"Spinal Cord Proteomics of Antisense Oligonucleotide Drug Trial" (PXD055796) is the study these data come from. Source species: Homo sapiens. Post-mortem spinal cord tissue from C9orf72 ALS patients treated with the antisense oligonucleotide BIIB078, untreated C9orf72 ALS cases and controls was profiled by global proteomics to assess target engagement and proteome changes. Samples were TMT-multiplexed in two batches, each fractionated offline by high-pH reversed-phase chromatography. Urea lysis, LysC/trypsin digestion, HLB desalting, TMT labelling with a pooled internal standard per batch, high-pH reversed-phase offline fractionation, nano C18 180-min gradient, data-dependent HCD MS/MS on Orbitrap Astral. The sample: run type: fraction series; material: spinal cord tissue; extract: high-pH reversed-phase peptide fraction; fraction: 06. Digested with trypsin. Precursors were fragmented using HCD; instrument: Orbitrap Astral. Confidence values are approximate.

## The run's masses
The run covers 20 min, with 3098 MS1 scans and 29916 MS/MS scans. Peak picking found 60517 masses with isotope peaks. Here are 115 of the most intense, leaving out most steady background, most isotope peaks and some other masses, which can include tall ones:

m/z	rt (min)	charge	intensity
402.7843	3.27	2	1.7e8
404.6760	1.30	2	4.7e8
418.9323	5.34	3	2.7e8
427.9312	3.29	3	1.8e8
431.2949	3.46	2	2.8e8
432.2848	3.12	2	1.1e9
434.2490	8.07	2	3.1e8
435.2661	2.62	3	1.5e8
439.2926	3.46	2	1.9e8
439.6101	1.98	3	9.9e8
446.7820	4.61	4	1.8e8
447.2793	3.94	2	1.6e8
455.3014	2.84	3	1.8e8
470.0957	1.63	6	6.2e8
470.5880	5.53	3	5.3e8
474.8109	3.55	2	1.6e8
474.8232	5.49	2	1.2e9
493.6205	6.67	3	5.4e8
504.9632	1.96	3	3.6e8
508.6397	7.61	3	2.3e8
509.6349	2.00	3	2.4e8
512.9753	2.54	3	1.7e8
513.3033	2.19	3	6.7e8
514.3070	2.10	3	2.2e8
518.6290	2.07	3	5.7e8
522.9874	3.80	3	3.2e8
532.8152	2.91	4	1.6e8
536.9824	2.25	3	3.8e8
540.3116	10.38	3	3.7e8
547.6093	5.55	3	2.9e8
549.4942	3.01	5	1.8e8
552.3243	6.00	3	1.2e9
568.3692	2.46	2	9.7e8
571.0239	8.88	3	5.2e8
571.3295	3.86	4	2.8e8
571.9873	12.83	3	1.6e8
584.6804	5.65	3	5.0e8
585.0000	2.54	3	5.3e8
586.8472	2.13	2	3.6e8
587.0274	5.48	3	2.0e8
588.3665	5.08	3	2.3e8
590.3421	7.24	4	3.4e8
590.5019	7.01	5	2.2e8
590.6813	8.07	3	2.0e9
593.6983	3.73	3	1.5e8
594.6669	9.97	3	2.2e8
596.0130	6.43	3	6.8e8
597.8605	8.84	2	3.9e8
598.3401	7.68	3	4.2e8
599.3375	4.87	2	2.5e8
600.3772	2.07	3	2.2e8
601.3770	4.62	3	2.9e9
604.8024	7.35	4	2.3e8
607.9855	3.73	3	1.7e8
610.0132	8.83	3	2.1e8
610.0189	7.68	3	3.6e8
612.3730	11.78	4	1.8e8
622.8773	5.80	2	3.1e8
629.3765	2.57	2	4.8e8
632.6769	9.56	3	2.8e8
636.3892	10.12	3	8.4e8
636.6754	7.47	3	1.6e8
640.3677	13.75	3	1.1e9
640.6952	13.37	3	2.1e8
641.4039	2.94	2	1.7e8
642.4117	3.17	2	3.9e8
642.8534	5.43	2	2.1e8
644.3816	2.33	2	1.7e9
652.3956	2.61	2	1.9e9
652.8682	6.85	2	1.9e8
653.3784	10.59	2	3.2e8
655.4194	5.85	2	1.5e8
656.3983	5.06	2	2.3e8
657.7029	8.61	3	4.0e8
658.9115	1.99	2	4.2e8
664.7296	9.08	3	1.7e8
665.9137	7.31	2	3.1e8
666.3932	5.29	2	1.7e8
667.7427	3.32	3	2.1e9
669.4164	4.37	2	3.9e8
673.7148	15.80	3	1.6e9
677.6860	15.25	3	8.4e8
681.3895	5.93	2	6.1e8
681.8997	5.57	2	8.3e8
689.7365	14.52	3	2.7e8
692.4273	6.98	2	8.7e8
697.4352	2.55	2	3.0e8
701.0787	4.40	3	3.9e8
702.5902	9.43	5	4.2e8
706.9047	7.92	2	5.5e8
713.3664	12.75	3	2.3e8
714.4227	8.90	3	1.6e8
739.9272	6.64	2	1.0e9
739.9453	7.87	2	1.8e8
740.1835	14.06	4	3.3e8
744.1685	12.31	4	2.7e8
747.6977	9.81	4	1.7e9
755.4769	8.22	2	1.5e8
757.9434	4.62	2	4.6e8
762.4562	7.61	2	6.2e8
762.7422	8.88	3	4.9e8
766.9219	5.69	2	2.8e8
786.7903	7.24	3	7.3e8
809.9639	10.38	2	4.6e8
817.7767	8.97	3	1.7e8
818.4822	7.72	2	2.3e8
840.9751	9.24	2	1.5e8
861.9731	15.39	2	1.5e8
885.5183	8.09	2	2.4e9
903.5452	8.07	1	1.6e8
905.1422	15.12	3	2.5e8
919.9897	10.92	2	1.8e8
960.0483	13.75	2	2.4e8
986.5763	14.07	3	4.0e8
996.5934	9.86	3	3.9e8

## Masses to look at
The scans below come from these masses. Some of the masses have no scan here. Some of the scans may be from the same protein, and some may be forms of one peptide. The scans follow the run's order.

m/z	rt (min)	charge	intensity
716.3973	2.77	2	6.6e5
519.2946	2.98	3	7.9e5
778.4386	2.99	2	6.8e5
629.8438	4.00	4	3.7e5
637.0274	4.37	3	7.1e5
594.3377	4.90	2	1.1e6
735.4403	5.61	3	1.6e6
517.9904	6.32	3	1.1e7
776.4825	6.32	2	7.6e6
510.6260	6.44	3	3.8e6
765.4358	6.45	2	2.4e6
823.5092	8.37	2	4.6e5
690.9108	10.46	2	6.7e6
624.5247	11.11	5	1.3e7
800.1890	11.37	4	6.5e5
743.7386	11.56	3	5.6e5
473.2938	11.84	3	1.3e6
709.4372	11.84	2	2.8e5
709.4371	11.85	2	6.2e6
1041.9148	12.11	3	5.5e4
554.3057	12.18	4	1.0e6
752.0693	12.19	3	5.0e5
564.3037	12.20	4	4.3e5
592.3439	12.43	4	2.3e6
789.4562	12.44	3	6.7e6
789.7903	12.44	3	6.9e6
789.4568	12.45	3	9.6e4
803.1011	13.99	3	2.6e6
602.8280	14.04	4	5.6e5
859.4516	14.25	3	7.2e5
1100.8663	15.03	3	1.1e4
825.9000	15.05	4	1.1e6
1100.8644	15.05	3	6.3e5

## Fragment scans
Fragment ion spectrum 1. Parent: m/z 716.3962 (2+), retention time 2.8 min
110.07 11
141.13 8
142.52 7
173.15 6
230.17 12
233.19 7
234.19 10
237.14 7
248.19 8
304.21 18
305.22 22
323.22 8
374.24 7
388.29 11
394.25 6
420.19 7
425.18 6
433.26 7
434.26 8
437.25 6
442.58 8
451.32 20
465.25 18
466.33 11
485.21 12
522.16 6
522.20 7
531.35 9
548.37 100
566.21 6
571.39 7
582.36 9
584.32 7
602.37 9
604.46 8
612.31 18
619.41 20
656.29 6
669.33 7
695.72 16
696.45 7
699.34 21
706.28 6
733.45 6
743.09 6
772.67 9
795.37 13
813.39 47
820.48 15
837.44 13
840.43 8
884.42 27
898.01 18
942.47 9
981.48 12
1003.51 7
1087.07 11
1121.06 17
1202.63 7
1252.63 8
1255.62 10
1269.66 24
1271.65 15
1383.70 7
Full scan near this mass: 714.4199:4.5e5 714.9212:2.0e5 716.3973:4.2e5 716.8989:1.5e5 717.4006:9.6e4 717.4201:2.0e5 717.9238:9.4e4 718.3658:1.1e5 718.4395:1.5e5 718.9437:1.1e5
Best candidate: (tmtpro)-C(cam)FSNAPK(tmtpro), 99%
Source protein: Protein phosphatase 1B (PPM1B, O75688)
Matched peaks:
| m/z | ion |
|---|---|
| 451.32 | y1 |
| 548.37 | y2 |
| 619.41 | y3 |
| 733.45 | y4 |
| 820.48 | y5 |
| 465.25 | b1 |
| 612.31 | b2 |
| 699.34 | b3 |
| 813.39 | b4 |
| 884.42 | b5 |
| 981.48 | b6 |
| 531.35 | y2-NH3 |
| 795.37 | b4-H2O |
| 437.25 | a1 |
| 584.32 | a2 |
| 420.19 | int FSNA |
| 305.22 | intact tag |

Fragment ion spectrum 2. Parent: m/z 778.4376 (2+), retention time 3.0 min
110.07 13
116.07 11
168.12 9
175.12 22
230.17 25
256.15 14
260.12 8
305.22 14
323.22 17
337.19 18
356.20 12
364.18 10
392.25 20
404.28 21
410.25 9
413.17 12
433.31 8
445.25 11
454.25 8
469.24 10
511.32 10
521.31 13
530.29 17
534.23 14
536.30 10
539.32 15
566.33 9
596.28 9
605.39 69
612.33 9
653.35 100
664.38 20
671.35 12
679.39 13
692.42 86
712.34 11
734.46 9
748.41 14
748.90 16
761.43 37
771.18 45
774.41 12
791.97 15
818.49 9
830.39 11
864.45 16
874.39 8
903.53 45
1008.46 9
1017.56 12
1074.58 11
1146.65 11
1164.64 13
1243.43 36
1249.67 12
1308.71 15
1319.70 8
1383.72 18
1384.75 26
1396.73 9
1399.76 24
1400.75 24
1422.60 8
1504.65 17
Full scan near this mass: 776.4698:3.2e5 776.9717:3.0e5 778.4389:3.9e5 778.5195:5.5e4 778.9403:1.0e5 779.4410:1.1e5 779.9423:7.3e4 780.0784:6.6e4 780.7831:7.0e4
Best candidate: (tmtpro)-SFNPNSPGK(tmtpro), 98%
Source protein: Serum paraoxonase/arylesterase 1 (PON1, P27169)
Matched peaks:
| m/z | ion |
|---|---|
| 605.39 | y3 |
| 692.42 | y4 |
| 903.53 | y6 |
| 1017.56 | y7 |
| 1164.64 | y8 |
| 392.25 | b1 |
| 539.32 | b2 |
| 653.35 | b3 |
| 864.45 | b5 |
| 433.31 | y1-H2O |
| 521.31 | b2-H2O |
| 511.32 | a2 |

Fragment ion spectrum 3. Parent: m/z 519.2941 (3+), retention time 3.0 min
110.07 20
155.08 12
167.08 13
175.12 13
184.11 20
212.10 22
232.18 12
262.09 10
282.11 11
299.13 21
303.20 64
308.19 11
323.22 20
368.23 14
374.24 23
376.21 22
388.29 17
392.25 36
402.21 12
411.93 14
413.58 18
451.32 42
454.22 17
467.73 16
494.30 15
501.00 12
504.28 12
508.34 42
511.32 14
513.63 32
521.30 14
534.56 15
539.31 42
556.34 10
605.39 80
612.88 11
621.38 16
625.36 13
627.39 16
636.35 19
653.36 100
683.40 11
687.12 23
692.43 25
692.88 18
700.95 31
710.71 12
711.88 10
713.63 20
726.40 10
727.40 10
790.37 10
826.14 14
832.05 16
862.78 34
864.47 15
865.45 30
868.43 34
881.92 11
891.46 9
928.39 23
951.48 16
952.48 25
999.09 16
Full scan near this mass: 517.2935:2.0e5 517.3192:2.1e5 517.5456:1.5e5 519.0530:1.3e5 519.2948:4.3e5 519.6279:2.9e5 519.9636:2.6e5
The same neutral mass as scan 2, at another charge and at about the same time. Shared peaks include scan 2's b1, b2, b3, b5, y3 and y4.
Best candidate: (tmtpro)-SFNPNSPGK(tmtpro), 99%
Source protein: Serum paraoxonase/arylesterase 1 (PON1, P27169)
Matched peaks:
| m/z | ion |
|---|---|
| 451.32 | y1 |
| 508.34 | y2 |
| 605.39 | y3 |
| 303.20 | y3++ |
| 692.43 | y4 |
| 392.25 | b1 |
| 539.31 | b2 |
| 653.36 | b3 |
| 864.47 | b5 |
| 951.48 | b6 |
| 521.30 | b2-H2O |
| 511.32 | a2 |
| 625.36 | a3 |
| 513.63 | parent-NH3+++ |
| 299.13 | int PNS |

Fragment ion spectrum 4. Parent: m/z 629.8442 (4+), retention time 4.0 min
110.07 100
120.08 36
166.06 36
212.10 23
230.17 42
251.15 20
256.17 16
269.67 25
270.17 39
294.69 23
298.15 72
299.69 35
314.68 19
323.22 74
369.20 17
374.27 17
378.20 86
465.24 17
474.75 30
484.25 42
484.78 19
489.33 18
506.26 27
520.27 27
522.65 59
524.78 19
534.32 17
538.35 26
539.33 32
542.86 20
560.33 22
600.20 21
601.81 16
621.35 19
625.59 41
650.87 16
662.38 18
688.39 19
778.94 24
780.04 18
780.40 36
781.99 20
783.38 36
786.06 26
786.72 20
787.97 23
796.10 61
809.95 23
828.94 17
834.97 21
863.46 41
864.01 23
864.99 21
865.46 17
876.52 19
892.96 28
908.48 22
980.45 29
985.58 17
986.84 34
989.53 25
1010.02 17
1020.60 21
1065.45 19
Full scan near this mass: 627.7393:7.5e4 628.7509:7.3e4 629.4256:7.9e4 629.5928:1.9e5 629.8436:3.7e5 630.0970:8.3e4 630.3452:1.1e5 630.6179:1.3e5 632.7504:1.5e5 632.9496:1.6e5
Best candidate: no peptide assigned

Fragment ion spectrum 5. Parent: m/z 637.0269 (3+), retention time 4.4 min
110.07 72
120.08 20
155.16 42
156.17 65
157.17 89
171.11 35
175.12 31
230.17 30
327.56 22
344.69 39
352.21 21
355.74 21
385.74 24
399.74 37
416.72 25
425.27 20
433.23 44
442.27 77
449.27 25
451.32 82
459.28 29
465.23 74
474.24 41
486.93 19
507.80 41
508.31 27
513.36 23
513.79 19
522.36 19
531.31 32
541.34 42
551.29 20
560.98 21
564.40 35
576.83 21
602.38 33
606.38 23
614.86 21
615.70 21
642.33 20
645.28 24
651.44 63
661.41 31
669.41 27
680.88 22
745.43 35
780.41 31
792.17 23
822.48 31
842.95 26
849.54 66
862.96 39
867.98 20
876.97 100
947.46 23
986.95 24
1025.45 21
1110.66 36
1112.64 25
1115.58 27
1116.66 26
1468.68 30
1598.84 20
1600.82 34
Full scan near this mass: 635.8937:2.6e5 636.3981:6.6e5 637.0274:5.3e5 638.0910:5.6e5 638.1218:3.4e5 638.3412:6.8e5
Best candidate: (tmtpro)-HVM(ox)DGSLPTSLK(tmtpro), 99%
Source protein: E3 ubiquitin-protein ligase HUWE1 (HUWE1, Q7Z6Z7)
Matched peaks:
| m/z | ion |
|---|---|
| 451.32 | y1 |
| 564.40 | y2 |
| 651.44 | y3 |
| 849.54 | y5 |
| 425.27 | y5++ |
| 442.27 | b1 |
| 541.34 | b2 |
| 344.69 | b3++ |
| 947.46 | b6 |
| 474.24 | b6++ |
| 465.23 | b6-H2O++ |
| 513.36 | a2 |
| 615.70 | parent-CH4SO+++ |
| 110.07 | imm H |

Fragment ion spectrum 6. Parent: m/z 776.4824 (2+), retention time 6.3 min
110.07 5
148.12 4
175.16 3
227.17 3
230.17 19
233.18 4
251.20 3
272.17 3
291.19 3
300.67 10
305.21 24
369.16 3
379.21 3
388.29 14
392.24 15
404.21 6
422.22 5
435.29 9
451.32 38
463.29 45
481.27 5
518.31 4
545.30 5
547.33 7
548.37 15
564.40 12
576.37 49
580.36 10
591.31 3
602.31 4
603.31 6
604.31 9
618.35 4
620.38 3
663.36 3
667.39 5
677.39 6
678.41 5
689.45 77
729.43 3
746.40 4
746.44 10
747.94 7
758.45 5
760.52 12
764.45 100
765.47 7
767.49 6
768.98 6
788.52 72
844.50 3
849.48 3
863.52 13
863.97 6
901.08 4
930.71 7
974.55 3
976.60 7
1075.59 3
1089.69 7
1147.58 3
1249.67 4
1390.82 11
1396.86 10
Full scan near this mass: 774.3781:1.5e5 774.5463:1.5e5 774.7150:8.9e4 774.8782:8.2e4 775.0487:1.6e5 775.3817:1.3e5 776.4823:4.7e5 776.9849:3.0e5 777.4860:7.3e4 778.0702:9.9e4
Best candidate: (tmtpro)-SAILVPSEK(tmtpro), 99%
Source protein: Microtubule-associated protein 2 (MAP2, P11137)
Matched peaks:
| m/z | ion |
|---|---|
| 451.32 | y1 |
| 580.36 | y2 |
| 667.39 | y3 |
| 764.45 | y4 |
| 863.52 | y5 |
| 976.60 | y6 |
| 1089.69 | y7 |
| 392.24 | b1 |
| 463.29 | b2 |
| 576.37 | b3 |
| 689.45 | b4 |
| 788.52 | b5 |
| 746.44 | y4-H2O |
| 435.29 | a2 |
| 548.37 | a3 |
| 760.52 | a5 |
| 767.49 | parent-H2O++ |
| 227.17 | int IL |
| 305.21 | intact tag |

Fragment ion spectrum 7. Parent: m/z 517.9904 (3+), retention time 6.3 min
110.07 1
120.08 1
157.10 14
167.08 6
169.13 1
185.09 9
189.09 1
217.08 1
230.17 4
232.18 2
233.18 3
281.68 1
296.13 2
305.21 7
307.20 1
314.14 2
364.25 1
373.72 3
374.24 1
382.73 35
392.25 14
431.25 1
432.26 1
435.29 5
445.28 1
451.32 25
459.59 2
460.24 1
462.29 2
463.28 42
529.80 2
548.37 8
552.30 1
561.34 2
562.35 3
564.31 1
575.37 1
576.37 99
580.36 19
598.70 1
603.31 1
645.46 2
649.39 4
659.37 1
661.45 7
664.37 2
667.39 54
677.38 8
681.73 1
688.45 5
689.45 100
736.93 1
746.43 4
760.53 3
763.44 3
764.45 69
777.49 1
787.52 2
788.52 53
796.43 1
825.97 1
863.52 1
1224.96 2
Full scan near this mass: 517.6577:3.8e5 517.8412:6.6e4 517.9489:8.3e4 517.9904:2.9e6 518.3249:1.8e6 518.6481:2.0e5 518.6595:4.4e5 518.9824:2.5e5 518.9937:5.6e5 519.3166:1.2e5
Same neutral mass as scan 6, at another charge and at about the same time. The peaks in common include scan 6's b3, b4, b5, y1, y2, y3, y4 and y5.
Best candidate: (tmtpro)-SAILVPSEK(tmtpro), 99%
Source protein: Microtubule-associated protein 2 (MAP2, P11137)
Matched peaks:
| m/z | ion |
|---|---|
| 451.32 | y1 |
| 580.36 | y2 |
| 667.39 | y3 |
| 764.45 | y4 |
| 382.73 | y4++ |
| 863.52 | y5 |
| 432.26 | y5++ |
| 392.25 | b1 |
| 463.28 | b2 |
| 576.37 | b3 |
| 689.45 | b4 |
| 788.52 | b5 |
| 562.35 | y2-H2O |
| 281.68 | y2-H2O++ |
| 649.39 | y3-H2O |
| 746.43 | y4-H2O |
| 373.72 | y4-H2O++ |
| 445.28 | b2-H2O |
| 364.25 | a1 |
| 435.29 | a2 |
| 548.37 | a3 |
| 661.45 | a4 |
| 760.53 | a5 |
| 157.10 | int PS-CO |
| 167.08 | int PS-H2O |
| 185.09 | int PS |
| 189.09 | int SE-CO |
| 217.08 | int SE |
| 296.13 | int PSE-H2O |
| 314.14 | int PSE |
| 305.21 | intact tag |

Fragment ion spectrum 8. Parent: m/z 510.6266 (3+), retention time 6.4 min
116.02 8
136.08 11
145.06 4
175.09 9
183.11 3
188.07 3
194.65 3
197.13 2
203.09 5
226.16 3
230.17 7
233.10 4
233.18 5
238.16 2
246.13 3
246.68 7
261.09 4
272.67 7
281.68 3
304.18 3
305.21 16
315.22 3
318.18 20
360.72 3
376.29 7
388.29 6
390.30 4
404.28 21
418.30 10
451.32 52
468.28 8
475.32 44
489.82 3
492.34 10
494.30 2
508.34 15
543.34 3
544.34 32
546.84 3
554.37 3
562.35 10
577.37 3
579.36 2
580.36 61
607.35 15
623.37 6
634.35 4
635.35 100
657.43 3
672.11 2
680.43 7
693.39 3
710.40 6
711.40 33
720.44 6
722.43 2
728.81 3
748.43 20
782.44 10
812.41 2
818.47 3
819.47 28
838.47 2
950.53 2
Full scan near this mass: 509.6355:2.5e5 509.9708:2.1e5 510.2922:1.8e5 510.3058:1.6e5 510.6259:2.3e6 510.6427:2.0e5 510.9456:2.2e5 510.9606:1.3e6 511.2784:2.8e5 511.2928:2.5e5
Best candidate: (tmtpro)-VAC(cam)IAMEK(tmtpro), 99%
Source protein: Peripheral plasma membrane protein CASK (CASK, O14936)
Matched peaks:
| m/z | ion |
|---|---|
| 451.32 | y1 |
| 226.16 | y1++ |
| 580.36 | y2 |
| 711.40 | y3 |
| 782.44 | y4 |
| 404.28 | b1 |
| 475.32 | b2 |
| 635.35 | b3 |
| 748.43 | b4 |
| 819.47 | b5 |
| 562.35 | y2-H2O |
| 281.68 | y2-H2O++ |
| 693.39 | y3-H2O |
| 376.29 | a1 |
| 607.35 | a3 |
| 720.44 | a4 |
| 175.09 | int AM-CO |
| 203.09 | int AM |
| 233.10 | int ME-CO |
| 261.09 | int ME |
| 305.21 | intact tag |

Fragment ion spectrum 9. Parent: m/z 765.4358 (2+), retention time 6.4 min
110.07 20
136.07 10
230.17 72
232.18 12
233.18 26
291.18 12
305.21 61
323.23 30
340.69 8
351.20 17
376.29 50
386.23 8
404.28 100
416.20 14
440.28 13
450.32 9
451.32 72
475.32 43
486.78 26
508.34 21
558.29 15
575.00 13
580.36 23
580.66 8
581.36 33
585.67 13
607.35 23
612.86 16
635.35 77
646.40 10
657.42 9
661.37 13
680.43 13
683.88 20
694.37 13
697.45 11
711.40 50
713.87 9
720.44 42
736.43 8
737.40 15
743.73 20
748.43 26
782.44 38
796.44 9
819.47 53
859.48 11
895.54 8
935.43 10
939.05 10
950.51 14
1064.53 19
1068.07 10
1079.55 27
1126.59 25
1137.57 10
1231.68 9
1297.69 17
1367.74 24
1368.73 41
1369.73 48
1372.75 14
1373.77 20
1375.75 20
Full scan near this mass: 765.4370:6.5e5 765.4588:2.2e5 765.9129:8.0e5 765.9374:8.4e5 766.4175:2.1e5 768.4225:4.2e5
The same neutral mass as scan 8, in a different charge state and at about the same time. Shared peaks include scan 8's b2, b3, b4, b5, y1, y2, y3 and y4.
Best candidate: (tmtpro)-VAC(cam)IAMEK(tmtpro), 99%
Source protein: Peripheral plasma membrane protein CASK (CASK, O14936)
Matched peaks:
| m/z | ion |
|---|---|
| 451.32 | y1 |
| 580.36 | y2 |
| 711.40 | y3 |
| 782.44 | y4 |
| 1126.59 | y7 |
| 404.28 | b1 |
| 475.32 | b2 |
| 635.35 | b3 |
| 748.43 | b4 |
| 819.47 | b5 |
| 950.51 | b6 |
| 1079.55 | b7 |
| 694.37 | y3-NH3 |
| 376.29 | a1 |
| 607.35 | a3 |
| 720.44 | a4 |
| 416.20 | int AC(cam)IA |
| 305.21 | intact tag |

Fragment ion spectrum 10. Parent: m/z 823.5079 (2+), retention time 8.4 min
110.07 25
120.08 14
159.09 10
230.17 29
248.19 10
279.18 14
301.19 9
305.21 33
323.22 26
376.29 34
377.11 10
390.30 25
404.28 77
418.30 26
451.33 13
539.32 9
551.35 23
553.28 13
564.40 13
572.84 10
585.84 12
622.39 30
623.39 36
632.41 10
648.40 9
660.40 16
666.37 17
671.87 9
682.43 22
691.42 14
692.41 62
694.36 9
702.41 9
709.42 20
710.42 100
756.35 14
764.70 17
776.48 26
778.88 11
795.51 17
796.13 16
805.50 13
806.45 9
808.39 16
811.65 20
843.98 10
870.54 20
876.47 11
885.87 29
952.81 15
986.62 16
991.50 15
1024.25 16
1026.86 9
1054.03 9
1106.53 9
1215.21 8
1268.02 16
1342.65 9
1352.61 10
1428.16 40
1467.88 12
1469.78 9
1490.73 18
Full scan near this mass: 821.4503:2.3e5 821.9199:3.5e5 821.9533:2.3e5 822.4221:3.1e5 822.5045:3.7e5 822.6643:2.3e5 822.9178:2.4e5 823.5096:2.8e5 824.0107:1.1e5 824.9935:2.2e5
Best candidate: (tmtpro)-INQPLPDLK(tmtpro), 70%
Source protein: Microtubule-associated protein 2 (MAP2, P11137), if the peptide is right
Matched peaks:
| m/z | ion |
|---|---|
| 564.40 | y2 |
| 776.48 | y4 |
| 986.62 | y6 |
| 418.30 | b1 |
| 660.40 | b3 |
| 870.54 | b5 |
| 390.30 | a1 |
| 632.41 | a3 |
| 305.21 | intact tag |

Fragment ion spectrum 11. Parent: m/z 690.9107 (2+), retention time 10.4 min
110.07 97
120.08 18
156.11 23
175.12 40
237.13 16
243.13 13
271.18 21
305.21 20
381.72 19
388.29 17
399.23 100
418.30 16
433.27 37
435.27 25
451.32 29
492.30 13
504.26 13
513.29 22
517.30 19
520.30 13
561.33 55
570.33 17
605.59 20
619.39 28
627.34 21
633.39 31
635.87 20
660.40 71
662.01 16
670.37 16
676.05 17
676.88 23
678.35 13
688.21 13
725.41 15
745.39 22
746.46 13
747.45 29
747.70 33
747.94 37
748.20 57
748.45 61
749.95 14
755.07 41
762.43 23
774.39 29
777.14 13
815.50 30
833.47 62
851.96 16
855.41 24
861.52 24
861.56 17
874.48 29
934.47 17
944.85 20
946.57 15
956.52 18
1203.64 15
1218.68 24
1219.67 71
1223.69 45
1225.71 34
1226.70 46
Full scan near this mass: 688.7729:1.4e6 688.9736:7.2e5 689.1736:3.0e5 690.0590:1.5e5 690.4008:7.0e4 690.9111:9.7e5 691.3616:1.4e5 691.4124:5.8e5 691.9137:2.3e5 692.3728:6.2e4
Best candidate: (tmtpro)-SQLEAIFLR, 98%
Source protein: 5'-3' exonuclease PLD3 (PLD3, Q8IV08)
Matched peaks:
| m/z | ion |
|---|---|
| 175.12 | y1 |
| 435.27 | y3 |
| 619.39 | y5 |
| 861.52 | y7 |
| 520.30 | b2 |
| 633.39 | b3 |
| 762.43 | b4 |
| 833.47 | b5 |
| 946.57 | b6 |
| 271.18 | y2-NH3 |
| 492.30 | a2 |
| 120.08 | imm F |
| 305.21 | intact tag |

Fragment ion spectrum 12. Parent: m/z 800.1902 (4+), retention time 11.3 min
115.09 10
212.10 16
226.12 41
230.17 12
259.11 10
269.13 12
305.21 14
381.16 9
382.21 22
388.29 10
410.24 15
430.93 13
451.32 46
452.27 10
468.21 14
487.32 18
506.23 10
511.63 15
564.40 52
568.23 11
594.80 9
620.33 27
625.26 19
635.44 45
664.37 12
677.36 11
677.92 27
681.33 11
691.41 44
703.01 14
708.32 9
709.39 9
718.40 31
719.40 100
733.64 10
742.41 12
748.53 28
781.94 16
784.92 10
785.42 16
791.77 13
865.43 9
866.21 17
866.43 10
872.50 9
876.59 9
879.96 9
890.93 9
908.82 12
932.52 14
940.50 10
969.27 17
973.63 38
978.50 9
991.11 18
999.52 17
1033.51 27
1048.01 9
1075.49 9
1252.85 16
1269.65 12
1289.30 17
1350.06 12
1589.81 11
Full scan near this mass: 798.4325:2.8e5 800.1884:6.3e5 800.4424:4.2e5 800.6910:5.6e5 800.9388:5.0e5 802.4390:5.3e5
Best candidate: (tmtpro)-GSGGGVPGGSETGGLGGPGTPGGGLPQLALK(tmtpro), 90%
Source protein: Peroxisomal membrane protein 11B (PEX11B, O96011)
Matched peaks:
| m/z | ion |
|---|---|
| 451.32 | y1 |
| 564.40 | y2 |
| 635.44 | y3 |
| 748.53 | y4 |
| 876.59 | y5 |
| 973.63 | y6 |
| 487.32 | y6++ |
| 677.92 | y11++ |
| 620.33 | b5 |
| 719.40 | b6 |
| 999.52 | b10-H2O |
| 691.41 | a6 |
| 212.10 | int PGG |
| 269.13 | int GGPG |
| 382.21 | int PGGGL |
| 410.24 | int PQLA |
| 305.21 | intact tag |

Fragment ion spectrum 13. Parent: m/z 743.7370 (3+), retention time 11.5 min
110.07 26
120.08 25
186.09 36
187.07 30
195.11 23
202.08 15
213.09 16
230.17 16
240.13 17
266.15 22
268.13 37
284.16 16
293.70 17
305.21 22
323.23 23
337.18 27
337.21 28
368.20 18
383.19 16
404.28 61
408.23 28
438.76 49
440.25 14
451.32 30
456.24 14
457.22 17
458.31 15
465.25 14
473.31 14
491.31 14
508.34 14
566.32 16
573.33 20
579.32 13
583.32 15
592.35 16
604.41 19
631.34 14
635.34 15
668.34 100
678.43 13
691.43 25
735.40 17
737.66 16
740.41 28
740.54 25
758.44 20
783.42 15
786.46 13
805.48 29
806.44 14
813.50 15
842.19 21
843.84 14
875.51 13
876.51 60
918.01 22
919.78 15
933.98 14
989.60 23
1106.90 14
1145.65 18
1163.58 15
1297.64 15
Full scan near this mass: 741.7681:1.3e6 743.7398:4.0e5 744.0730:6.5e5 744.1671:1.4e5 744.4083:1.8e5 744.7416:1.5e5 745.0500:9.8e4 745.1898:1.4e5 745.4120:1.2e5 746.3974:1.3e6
Best candidate: (tmtpro)-VSLSNALSSPTSLPPAAAGQG, 90%
Source protein: Isoform WA of Plasma membrane calcium-transporting ATPase 2 (ATP2B2, Q01814-2) (or a close relative)
Matched peaks:
| m/z | ion |
|---|---|
| 668.34 | y8 |
| 404.28 | b1 |
| 491.31 | b2 |
| 604.41 | b3 |
| 691.43 | b4 |
| 805.48 | b5 |
| 876.51 | b6 |
| 989.60 | b7 |
| 186.09 | y2-H2O |
| 187.07 | y2-NH3 |
| 473.31 | b2-H2O |
| 1145.65 | b9-H2O |
| 240.13 | int PAA |
| 266.15 | int PPA |
| 408.23 | int PPAAA |
| 465.25 | int PPAAAG |
| 305.21 | intact tag |

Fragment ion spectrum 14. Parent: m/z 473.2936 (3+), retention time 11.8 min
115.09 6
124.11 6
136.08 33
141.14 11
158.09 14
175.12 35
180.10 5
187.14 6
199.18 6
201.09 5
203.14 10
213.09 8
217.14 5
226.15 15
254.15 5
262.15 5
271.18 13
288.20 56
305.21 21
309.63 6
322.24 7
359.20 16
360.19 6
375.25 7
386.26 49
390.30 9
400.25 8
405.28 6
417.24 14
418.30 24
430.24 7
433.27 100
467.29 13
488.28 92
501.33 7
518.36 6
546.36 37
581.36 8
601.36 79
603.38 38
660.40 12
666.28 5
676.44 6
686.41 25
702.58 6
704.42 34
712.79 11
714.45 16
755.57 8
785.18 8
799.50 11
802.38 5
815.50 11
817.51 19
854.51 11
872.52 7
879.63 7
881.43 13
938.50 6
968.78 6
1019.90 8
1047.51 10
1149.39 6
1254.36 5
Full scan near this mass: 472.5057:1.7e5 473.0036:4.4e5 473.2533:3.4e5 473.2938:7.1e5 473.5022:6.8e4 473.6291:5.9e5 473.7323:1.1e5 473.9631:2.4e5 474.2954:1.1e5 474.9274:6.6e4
Best candidate: (tmtpro)-QIGTLLAELR, 99%
Source protein: E3 ubiquitin-protein ligase HUWE1 (HUWE1, Q7Z6Z7)
Matched peaks:
| m/z | ion |
|---|---|
| 175.12 | y1 |
| 288.20 | y2 |
| 417.24 | y3 |
| 488.28 | y4 |
| 601.36 | y5 |
| 714.45 | y6 |
| 815.50 | y7 |
| 872.52 | y8 |
| 433.27 | b1 |
| 546.36 | b2 |
| 603.38 | b3 |
| 704.42 | b4 |
| 817.51 | b5 |
| 158.09 | y1-NH3 |
| 271.18 | y2-NH3 |
| 854.51 | y8-H2O |
| 686.41 | b4-H2O |
| 799.50 | b5-H2O |
| 405.28 | a1 |
| 518.36 | a2 |
| 467.29 | parent-H2O+++ |
| 201.09 | int AE |
| 305.21 | intact tag |

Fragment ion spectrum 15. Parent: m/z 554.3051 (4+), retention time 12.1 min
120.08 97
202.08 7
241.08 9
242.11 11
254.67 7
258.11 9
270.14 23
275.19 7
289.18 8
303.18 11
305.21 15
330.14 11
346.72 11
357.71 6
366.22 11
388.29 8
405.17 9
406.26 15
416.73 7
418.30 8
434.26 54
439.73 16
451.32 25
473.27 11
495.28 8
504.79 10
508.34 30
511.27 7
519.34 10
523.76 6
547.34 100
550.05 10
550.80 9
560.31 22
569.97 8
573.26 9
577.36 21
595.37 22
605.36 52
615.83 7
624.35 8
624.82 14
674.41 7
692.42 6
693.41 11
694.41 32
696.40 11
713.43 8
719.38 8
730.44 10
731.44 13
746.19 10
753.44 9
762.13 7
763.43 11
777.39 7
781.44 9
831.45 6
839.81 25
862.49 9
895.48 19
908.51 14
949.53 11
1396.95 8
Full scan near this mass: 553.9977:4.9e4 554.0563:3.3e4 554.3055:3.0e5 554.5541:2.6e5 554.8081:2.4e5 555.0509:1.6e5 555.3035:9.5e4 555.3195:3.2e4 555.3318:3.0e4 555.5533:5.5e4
Best candidate: none found

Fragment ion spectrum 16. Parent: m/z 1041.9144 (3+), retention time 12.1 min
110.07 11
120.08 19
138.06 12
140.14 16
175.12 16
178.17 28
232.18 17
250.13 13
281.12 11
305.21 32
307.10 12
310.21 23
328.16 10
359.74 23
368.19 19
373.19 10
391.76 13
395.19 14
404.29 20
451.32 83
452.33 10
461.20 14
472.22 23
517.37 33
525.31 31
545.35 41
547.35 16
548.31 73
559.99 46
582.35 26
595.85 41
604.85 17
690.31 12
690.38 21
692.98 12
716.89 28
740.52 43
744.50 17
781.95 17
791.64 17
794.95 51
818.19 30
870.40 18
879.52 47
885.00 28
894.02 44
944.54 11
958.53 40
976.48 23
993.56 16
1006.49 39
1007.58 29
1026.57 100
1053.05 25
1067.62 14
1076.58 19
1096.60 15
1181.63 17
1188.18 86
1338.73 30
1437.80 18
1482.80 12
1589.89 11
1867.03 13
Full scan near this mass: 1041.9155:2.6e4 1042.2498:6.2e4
Best candidate: (tmtpro)-VIPSQEHLNGPLPVPFTNGEIQ(deam)K(tmtpro), 75% or (tmtpro)-VIPSQEHLNGPLPVPFTN(deam)GEIQK(tmtpro), 20%
The fragments leave the site open.
Source protein: Na(+)/H(+) exchange regulatory cofactor NHE-RF1 (NHERF1, O14745)
Matched peaks, assuming the first:
| m/z | ion |
|---|---|
| 451.32 | y1 |
| 879.52 | y5 |
| 993.56 | y6 |
| 1338.73 | y9 |
| 1437.80 | y10 |
| 958.53 | y15++ |
| 404.29 | b1 |
| 517.37 | b2 |
| 548.31 | b7++ |
| 604.85 | b8++ |
| 690.38 | b10++ |
| 1589.89 | b12 |
| 1076.58 | y7-H2O |
| 595.85 | b8-H2O++ |
| 885.00 | b14-NH3++ |
| 310.21 | int LPV |
| 110.07 | imm H |
| 120.08 | imm F |
| 305.21 | intact tag |

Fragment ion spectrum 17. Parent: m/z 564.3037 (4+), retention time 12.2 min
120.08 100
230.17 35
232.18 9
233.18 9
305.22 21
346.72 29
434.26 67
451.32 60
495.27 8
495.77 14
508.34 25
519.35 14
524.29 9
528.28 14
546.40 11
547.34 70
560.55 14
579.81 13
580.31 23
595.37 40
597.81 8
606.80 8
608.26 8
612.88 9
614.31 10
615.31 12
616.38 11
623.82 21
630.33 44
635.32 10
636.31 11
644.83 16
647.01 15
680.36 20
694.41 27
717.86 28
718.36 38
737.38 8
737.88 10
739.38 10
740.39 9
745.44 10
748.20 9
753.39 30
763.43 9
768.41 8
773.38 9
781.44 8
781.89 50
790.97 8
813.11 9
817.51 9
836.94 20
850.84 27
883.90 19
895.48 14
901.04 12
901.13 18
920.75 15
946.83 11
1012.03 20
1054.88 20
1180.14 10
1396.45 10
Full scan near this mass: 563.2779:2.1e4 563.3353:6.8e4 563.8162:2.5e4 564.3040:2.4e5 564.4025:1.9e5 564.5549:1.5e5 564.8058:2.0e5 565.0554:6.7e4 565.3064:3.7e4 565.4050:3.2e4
Best candidate: (tmtpro)-ELFSNLQEFAGPSGK(tmtpro) with a sodium ion in place of a proton (+21.982 Da) (unlocalised), 90%
Source protein: Thiol S-methyltransferase TMT1A (TMT1A, Q9H8H3)
Matched peaks:
| m/z | ion |
|---|---|
| 451.32 | y1 |
| 508.34 | y2 |
| 595.37 | y3 |
| 346.72 | y4++ |
| 623.82 | y9++ |
| 680.36 | y10++ |
| 737.38 | y11++ |
| 434.26 | b1 |
| 547.34 | b2 |
| 694.41 | b3 |
| 781.44 | b4 |
| 895.48 | b5 |
| 763.43 | b4-H2O |
| 519.35 | a2 |
| 120.08 | imm F |
| 305.22 | intact tag |
| 737.88 | y11++ isotope |

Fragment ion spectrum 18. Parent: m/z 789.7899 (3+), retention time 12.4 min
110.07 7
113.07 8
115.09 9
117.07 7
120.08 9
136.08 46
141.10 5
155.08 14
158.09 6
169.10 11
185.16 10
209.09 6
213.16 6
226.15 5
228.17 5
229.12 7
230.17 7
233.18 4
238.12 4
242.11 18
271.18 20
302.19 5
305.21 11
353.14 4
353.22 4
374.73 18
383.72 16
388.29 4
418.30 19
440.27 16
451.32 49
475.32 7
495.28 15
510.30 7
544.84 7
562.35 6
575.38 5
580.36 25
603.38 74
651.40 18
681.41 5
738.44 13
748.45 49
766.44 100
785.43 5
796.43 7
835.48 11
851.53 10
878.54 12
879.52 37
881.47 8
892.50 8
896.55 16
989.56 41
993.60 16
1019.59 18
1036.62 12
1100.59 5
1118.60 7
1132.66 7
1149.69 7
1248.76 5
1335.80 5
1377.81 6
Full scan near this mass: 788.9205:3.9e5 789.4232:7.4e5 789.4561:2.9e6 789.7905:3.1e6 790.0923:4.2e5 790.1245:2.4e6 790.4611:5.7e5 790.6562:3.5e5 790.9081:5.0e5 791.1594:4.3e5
Best candidate: (tmtpro)-LGQ(deam)YIRLVEPGSPAEK(tmtpro) with an M+1 precursor, 90%
Source protein: Na(+)/H(+) exchange regulatory cofactor NHE-RF1 (NHERF1, O14745)
Matched peaks:
| m/z | ion |
|---|---|
| 451.32 | y1 |
| 580.36 | y2 |
| 651.40 | y3 |
| 748.45 | y4 |
| 374.73 | y4++ |
| 835.48 | y5 |
| 892.50 | y6 |
| 989.56 | y7 |
| 495.28 | y7++ |
| 1118.60 | y8 |
| 418.30 | b1 |
| 475.32 | b2 |
| 1036.62 | b6 |
| 1149.69 | b7 |
| 1248.76 | b8 |
| 1377.81 | b9 |
| 766.44 | b11++ |
| 562.35 | y2-H2O |
| 1100.59 | y8-H2O |
| 1019.59 | b6-NH3 |
| 510.30 | b6-NH3++ |
| 1132.66 | b7-NH3 |
| 141.10 | int PA-CO |
| 155.08 | int PG |
| 169.10 | int PA |
| 185.16 | int LV-CO |
| 213.16 | int LV |
| 229.12 | int VE |
| 242.11 | int PGS |
| 136.08 | imm Y |
| 305.21 | intact tag |

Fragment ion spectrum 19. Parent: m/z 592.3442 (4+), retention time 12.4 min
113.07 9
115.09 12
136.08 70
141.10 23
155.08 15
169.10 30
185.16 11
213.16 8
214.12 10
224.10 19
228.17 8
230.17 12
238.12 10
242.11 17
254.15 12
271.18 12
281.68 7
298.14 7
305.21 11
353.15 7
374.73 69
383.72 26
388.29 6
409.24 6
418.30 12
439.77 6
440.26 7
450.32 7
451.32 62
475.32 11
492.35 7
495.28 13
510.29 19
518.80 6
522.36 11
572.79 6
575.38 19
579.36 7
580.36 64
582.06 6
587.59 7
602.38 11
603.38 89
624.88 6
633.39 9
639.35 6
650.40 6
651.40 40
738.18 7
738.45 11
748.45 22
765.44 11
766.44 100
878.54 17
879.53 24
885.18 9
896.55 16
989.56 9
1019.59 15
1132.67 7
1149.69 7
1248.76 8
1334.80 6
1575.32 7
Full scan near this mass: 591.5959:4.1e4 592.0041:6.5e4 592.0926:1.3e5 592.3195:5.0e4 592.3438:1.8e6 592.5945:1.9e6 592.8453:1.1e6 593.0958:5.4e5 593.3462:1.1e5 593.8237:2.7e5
Best candidate: (tmtpro)-LGQYIR(cit)LVEPGSPAEK(tmtpro), 90%
Source protein: Na(+)/H(+) exchange regulatory cofactor NHE-RF1 (NHERF1, O14745)
Matched peaks:
| m/z | ion |
|---|---|
| 451.32 | y1 |
| 580.36 | y2 |
| 651.40 | y3 |
| 748.45 | y4 |
| 374.73 | y4++ |
| 989.56 | y7 |
| 495.28 | y7++ |
| 418.30 | b1 |
| 475.32 | b2 |
| 603.38 | b3 |
| 766.44 | b4 |
| 879.53 | b5 |
| 518.80 | b6++ |
| 1149.69 | b7 |
| 1248.76 | b8 |
| 624.88 | b8++ |
| 281.68 | y2-H2O++ |
| 633.39 | y3-H2O |
| 409.24 | y5-H2O++ |
| 1019.59 | b6-NH3 |
| 510.29 | b6-NH3++ |
| 1132.67 | b7-NH3 |
| 575.38 | a3 |
| 738.45 | a4 |
| 141.10 | int PA-CO |
| 155.08 | int PG |
| 169.10 | int PA |
| 185.16 | int LV-CO |
| 213.16 | int LV |
| 224.10 | int PGS-H2O |
| 242.11 | int PGS |
| 271.18 | int IR(cit) |
| 298.14 | int PAE |
| 136.08 | imm Y |
| 305.21 | intact tag |

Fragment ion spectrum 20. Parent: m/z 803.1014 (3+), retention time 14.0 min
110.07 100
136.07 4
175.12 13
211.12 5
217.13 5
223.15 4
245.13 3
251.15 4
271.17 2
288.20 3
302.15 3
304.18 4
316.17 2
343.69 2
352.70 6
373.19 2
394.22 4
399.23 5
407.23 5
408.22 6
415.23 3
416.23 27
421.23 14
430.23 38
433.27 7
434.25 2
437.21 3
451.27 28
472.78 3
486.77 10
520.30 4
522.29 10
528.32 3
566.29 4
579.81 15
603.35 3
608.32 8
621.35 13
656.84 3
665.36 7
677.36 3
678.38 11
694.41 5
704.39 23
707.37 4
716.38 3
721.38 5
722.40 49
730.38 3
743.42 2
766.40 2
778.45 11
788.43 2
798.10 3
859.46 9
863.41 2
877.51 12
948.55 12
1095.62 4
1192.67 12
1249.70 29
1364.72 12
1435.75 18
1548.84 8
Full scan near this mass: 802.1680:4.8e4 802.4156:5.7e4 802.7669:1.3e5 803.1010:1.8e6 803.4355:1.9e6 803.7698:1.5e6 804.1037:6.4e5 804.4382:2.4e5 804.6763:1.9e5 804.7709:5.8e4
Best candidate: (tmtpro)-QSTTHLADGPFAVLVDYIR, 99%
Source protein: E3 ubiquitin-protein ligase HUWE1 (HUWE1, Q7Z6Z7)
Matched peaks:
| m/z | ion |
|---|---|
| 175.12 | y1 |
| 288.20 | y2 |
| 451.27 | y3 |
| 566.29 | y4 |
| 665.36 | y5 |
| 778.45 | y6 |
| 877.51 | y7 |
| 948.55 | y8 |
| 1095.62 | y9 |
| 1192.67 | y10 |
| 1249.70 | y11 |
| 1364.72 | y12 |
| 1435.75 | y13 |
| 1548.84 | y14 |
| 433.27 | b1 |
| 520.30 | b2 |
| 621.35 | b3 |
| 722.40 | b4 |
| 859.46 | b5 |
| 430.23 | b5++ |
| 486.77 | b6++ |
| 522.29 | b7++ |
| 579.81 | b8++ |
| 608.32 | b9++ |
| 656.84 | b10++ |
| 730.38 | b11++ |
| 271.17 | y2-NH3 |
| 603.35 | b3-H2O |
| 704.39 | b4-H2O |
| 421.23 | b5-H2O++ |
| 721.38 | b11-H2O++ |
| 694.41 | a4 |
| 217.13 | int PF-CO |
| 223.15 | int HL-CO |
| 245.13 | int PF |
| 251.15 | int HL |
| 302.15 | int GPF |
| 316.17 | int PFA |
| 373.19 | int GPFA |
| 415.23 | int PFAV |
| 437.21 | int HLAD |
| 528.32 | int PFAVL |
| 110.07 | imm H |
| 136.07 | imm Y |

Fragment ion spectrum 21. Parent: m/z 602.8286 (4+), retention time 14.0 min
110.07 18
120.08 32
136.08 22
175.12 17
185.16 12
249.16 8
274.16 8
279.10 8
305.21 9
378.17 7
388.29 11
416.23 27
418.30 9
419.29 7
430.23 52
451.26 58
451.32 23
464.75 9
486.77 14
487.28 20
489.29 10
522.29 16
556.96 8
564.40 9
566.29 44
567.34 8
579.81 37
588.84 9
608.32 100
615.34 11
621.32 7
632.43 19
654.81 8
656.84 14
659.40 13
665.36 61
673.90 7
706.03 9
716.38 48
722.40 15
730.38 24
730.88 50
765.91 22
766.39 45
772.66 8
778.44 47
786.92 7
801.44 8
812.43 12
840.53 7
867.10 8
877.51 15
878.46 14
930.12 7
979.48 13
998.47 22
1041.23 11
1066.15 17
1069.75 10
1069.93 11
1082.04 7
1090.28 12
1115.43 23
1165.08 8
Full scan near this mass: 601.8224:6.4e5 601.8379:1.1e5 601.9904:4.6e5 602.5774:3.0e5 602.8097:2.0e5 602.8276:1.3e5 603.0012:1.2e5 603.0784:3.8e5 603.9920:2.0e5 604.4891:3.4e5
Best candidate: (tmtpro)-QSTTHLADGPFAVLVDYIR with an M+1 precursor, 99%
Source protein: E3 ubiquitin-protein ligase HUWE1 (HUWE1, Q7Z6Z7)
Matched peaks:
| m/z | ion |
|---|---|
| 175.12 | y1 |
| 451.26 | y3 |
| 566.29 | y4 |
| 665.36 | y5 |
| 778.44 | y6 |
| 877.51 | y7 |
| 722.40 | b4 |
| 430.23 | b5++ |
| 486.77 | b6++ |
| 522.29 | b7++ |
| 579.81 | b8++ |
| 608.32 | b9++ |
| 656.84 | b10++ |
| 730.38 | b11++ |
| 279.10 | int DY |
| 110.07 | imm H |
| 120.08 | imm F |
| 136.08 | imm Y |
| 305.21 | intact tag |
| 730.88 | b11++ isotope |

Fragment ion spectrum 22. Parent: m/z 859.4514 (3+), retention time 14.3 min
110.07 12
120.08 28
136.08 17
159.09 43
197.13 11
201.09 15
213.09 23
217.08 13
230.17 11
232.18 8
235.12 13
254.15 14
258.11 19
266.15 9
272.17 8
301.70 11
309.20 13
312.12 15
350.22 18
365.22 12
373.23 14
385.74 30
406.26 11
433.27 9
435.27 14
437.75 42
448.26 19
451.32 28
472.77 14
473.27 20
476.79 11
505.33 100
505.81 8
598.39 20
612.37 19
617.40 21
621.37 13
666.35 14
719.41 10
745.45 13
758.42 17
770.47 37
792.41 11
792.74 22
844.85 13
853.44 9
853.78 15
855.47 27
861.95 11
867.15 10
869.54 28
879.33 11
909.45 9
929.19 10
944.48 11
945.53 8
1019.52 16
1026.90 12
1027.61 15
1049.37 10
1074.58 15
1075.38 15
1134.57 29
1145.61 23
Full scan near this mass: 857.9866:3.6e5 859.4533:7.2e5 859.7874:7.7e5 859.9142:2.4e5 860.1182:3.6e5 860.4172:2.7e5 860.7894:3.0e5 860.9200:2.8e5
Best candidate: (tmtpro)-QLAQEAEAWLNYPC(cam)FK(tmtpro), 99%
Source protein: 2'-5'-oligoadenylate synthase 1 (OAS1, P00973)
Matched peaks:
| m/z | ion |
|---|---|
| 451.32 | y1 |
| 598.39 | y2 |
| 758.42 | y3 |
| 855.47 | y4 |
| 433.27 | b1 |
| 617.40 | b3 |
| 745.45 | b4 |
| 945.53 | b6 |
| 1074.58 | b7 |
| 1145.61 | b8 |
| 853.44 | parent-H2O+++ |
| 853.78 | parent-NH3+++ |
| 120.08 | imm F |
| 136.08 | imm Y |
| 159.09 | imm W |

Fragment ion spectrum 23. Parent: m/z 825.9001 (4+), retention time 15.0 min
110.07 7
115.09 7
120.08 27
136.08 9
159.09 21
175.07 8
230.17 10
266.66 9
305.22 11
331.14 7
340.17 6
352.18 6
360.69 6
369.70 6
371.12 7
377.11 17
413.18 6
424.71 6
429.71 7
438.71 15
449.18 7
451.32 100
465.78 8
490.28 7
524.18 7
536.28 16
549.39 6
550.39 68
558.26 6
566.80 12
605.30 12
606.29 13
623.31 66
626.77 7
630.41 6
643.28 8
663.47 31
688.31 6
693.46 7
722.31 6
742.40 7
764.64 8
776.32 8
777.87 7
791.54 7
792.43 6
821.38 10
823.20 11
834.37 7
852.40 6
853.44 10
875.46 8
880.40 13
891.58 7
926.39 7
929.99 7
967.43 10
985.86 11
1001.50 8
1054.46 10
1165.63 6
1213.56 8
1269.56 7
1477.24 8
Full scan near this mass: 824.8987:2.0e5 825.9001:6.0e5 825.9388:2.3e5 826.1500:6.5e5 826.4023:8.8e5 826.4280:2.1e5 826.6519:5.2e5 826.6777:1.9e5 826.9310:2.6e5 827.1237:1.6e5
Best candidate: (tmtpro)-AC(cam)SPC(cam)SSQSSSSGIC(cam)TDFWDLLVK(tmtpro), 90%
Source protein: E3 ubiquitin-protein ligase HUWE1 (HUWE1, Q7Z6Z7)
Matched peaks:
| m/z | ion |
|---|---|
| 451.32 | y1 |
| 550.39 | y2 |
| 663.47 | y3 |
| 891.58 | y5 |
| 536.28 | b2 |
| 623.31 | b3 |
| 880.40 | b5 |
| 967.43 | b6 |
| 1054.46 | b7 |
| 1269.56 | b9 |
| 605.30 | b3-H2O |
| 852.40 | a5 |
| 175.07 | int SS |
| 331.14 | int GIC(cam) |
| 377.11 | int C(cam)TD |
| 449.18 | int DFW |
| 524.18 | int C(cam)TDF |
| 120.08 | imm F |
| 159.09 | imm W |

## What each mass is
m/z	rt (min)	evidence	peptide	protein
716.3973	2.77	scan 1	(tmtpro)-C(cam)FSNAPK(tmtpro)	PPM1B
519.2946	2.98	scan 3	(tmtpro)-SFNPNSPGK(tmtpro)	PON1
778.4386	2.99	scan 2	(tmtpro)-SFNPNSPGK(tmtpro)	PON1
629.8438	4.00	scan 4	unknown	-
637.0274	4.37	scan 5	(tmtpro)-HVM(ox)DGSLPTSLK(tmtpro)	HUWE1
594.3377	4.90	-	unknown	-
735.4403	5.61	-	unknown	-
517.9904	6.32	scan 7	(tmtpro)-SAILVPSEK(tmtpro)	MAP2
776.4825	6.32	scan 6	(tmtpro)-SAILVPSEK(tmtpro)	MAP2
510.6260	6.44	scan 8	(tmtpro)-VAC(cam)IAMEK(tmtpro)	CASK
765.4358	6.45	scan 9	(tmtpro)-VAC(cam)IAMEK(tmtpro)	CASK
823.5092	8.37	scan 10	(tmtpro)-INQPLPDLK(tmtpro) (uncertain)	MAP2, if the peptide is right
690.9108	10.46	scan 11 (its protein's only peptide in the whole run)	(tmtpro)-SQLEAIFLR	PLD3 (rests on one peptide)
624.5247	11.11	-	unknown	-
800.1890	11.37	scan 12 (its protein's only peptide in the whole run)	(tmtpro)-GSGGGVPGGSETGGLGGPGTPGGGLPQLALK(tmtpro)	PEX11B (rests on one peptide)
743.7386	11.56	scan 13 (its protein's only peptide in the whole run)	(tmtpro)-VSLSNALSSPTSLPPAAAGQG	ATP2B2 (or a close relative) (rests on one peptide)
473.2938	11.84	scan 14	(tmtpro)-QIGTLLAELR	HUWE1
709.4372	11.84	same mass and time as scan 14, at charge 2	(tmtpro)-QIGTLLAELR	HUWE1
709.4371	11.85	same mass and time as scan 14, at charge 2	(tmtpro)-QIGTLLAELR	HUWE1
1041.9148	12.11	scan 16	(tmtpro)-VIPSQEHLNGPLPVPFTNGEIQ(deam)K(tmtpro) (site uncertain)	NHERF1
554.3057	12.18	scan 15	unknown	-
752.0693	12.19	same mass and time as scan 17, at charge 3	(tmtpro)-ELFSNLQEFAGPSGK(tmtpro) plus a sodium ion in place of a proton (+21.982 Da), site not determined	TMT1A
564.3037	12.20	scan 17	(tmtpro)-ELFSNLQEFAGPSGK(tmtpro) with a sodium ion in place of a proton (+21.982 Da); the site is not settled	TMT1A
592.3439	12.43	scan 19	(tmtpro)-LGQYIR(cit)LVEPGSPAEK(tmtpro)	NHERF1
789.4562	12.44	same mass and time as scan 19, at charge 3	(tmtpro)-LGQYIR(cit)LVEPGSPAEK(tmtpro)	NHERF1
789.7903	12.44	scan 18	(tmtpro)-LGQ(deam)YIRLVEPGSPAEK(tmtpro) with an M+1 precursor	NHERF1
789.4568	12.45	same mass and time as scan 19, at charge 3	(tmtpro)-LGQYIR(cit)LVEPGSPAEK(tmtpro)	NHERF1
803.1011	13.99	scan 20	(tmtpro)-QSTTHLADGPFAVLVDYIR	HUWE1
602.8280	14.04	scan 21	(tmtpro)-QSTTHLADGPFAVLVDYIR with an M+1 precursor	HUWE1
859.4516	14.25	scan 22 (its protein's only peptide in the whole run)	(tmtpro)-QLAQEAEAWLNYPC(cam)FK(tmtpro)	OAS1 (rests on one peptide)
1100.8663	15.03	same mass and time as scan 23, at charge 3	(tmtpro)-AC(cam)SPC(cam)SSQSSSSGIC(cam)TDFWDLLVK(tmtpro)	HUWE1
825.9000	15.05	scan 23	(tmtpro)-AC(cam)SPC(cam)SSQSSSSGIC(cam)TDFWDLLVK(tmtpro)	HUWE1
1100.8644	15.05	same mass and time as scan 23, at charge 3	(tmtpro)-AC(cam)SPC(cam)SSQSSSSGIC(cam)TDFWDLLVK(tmtpro)	HUWE1

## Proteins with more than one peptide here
- Scans 5, 14, 20, 21 and 23: 4 peptides of E3 ubiquitin-protein ligase HUWE1 (HUWE1, Q7Z6Z7). These scans cover residues 530-541, 3371-3394, 3637-3646 and 3972-3990 of its 4374 residues.
- Scans 16, 18 and 19: 2 peptides of Na(+)/H(+) exchange regulatory cofactor NHE-RF1 (NHERF1, O14745). These scans cover residues 35-50 and 244-266 of its 358 residues.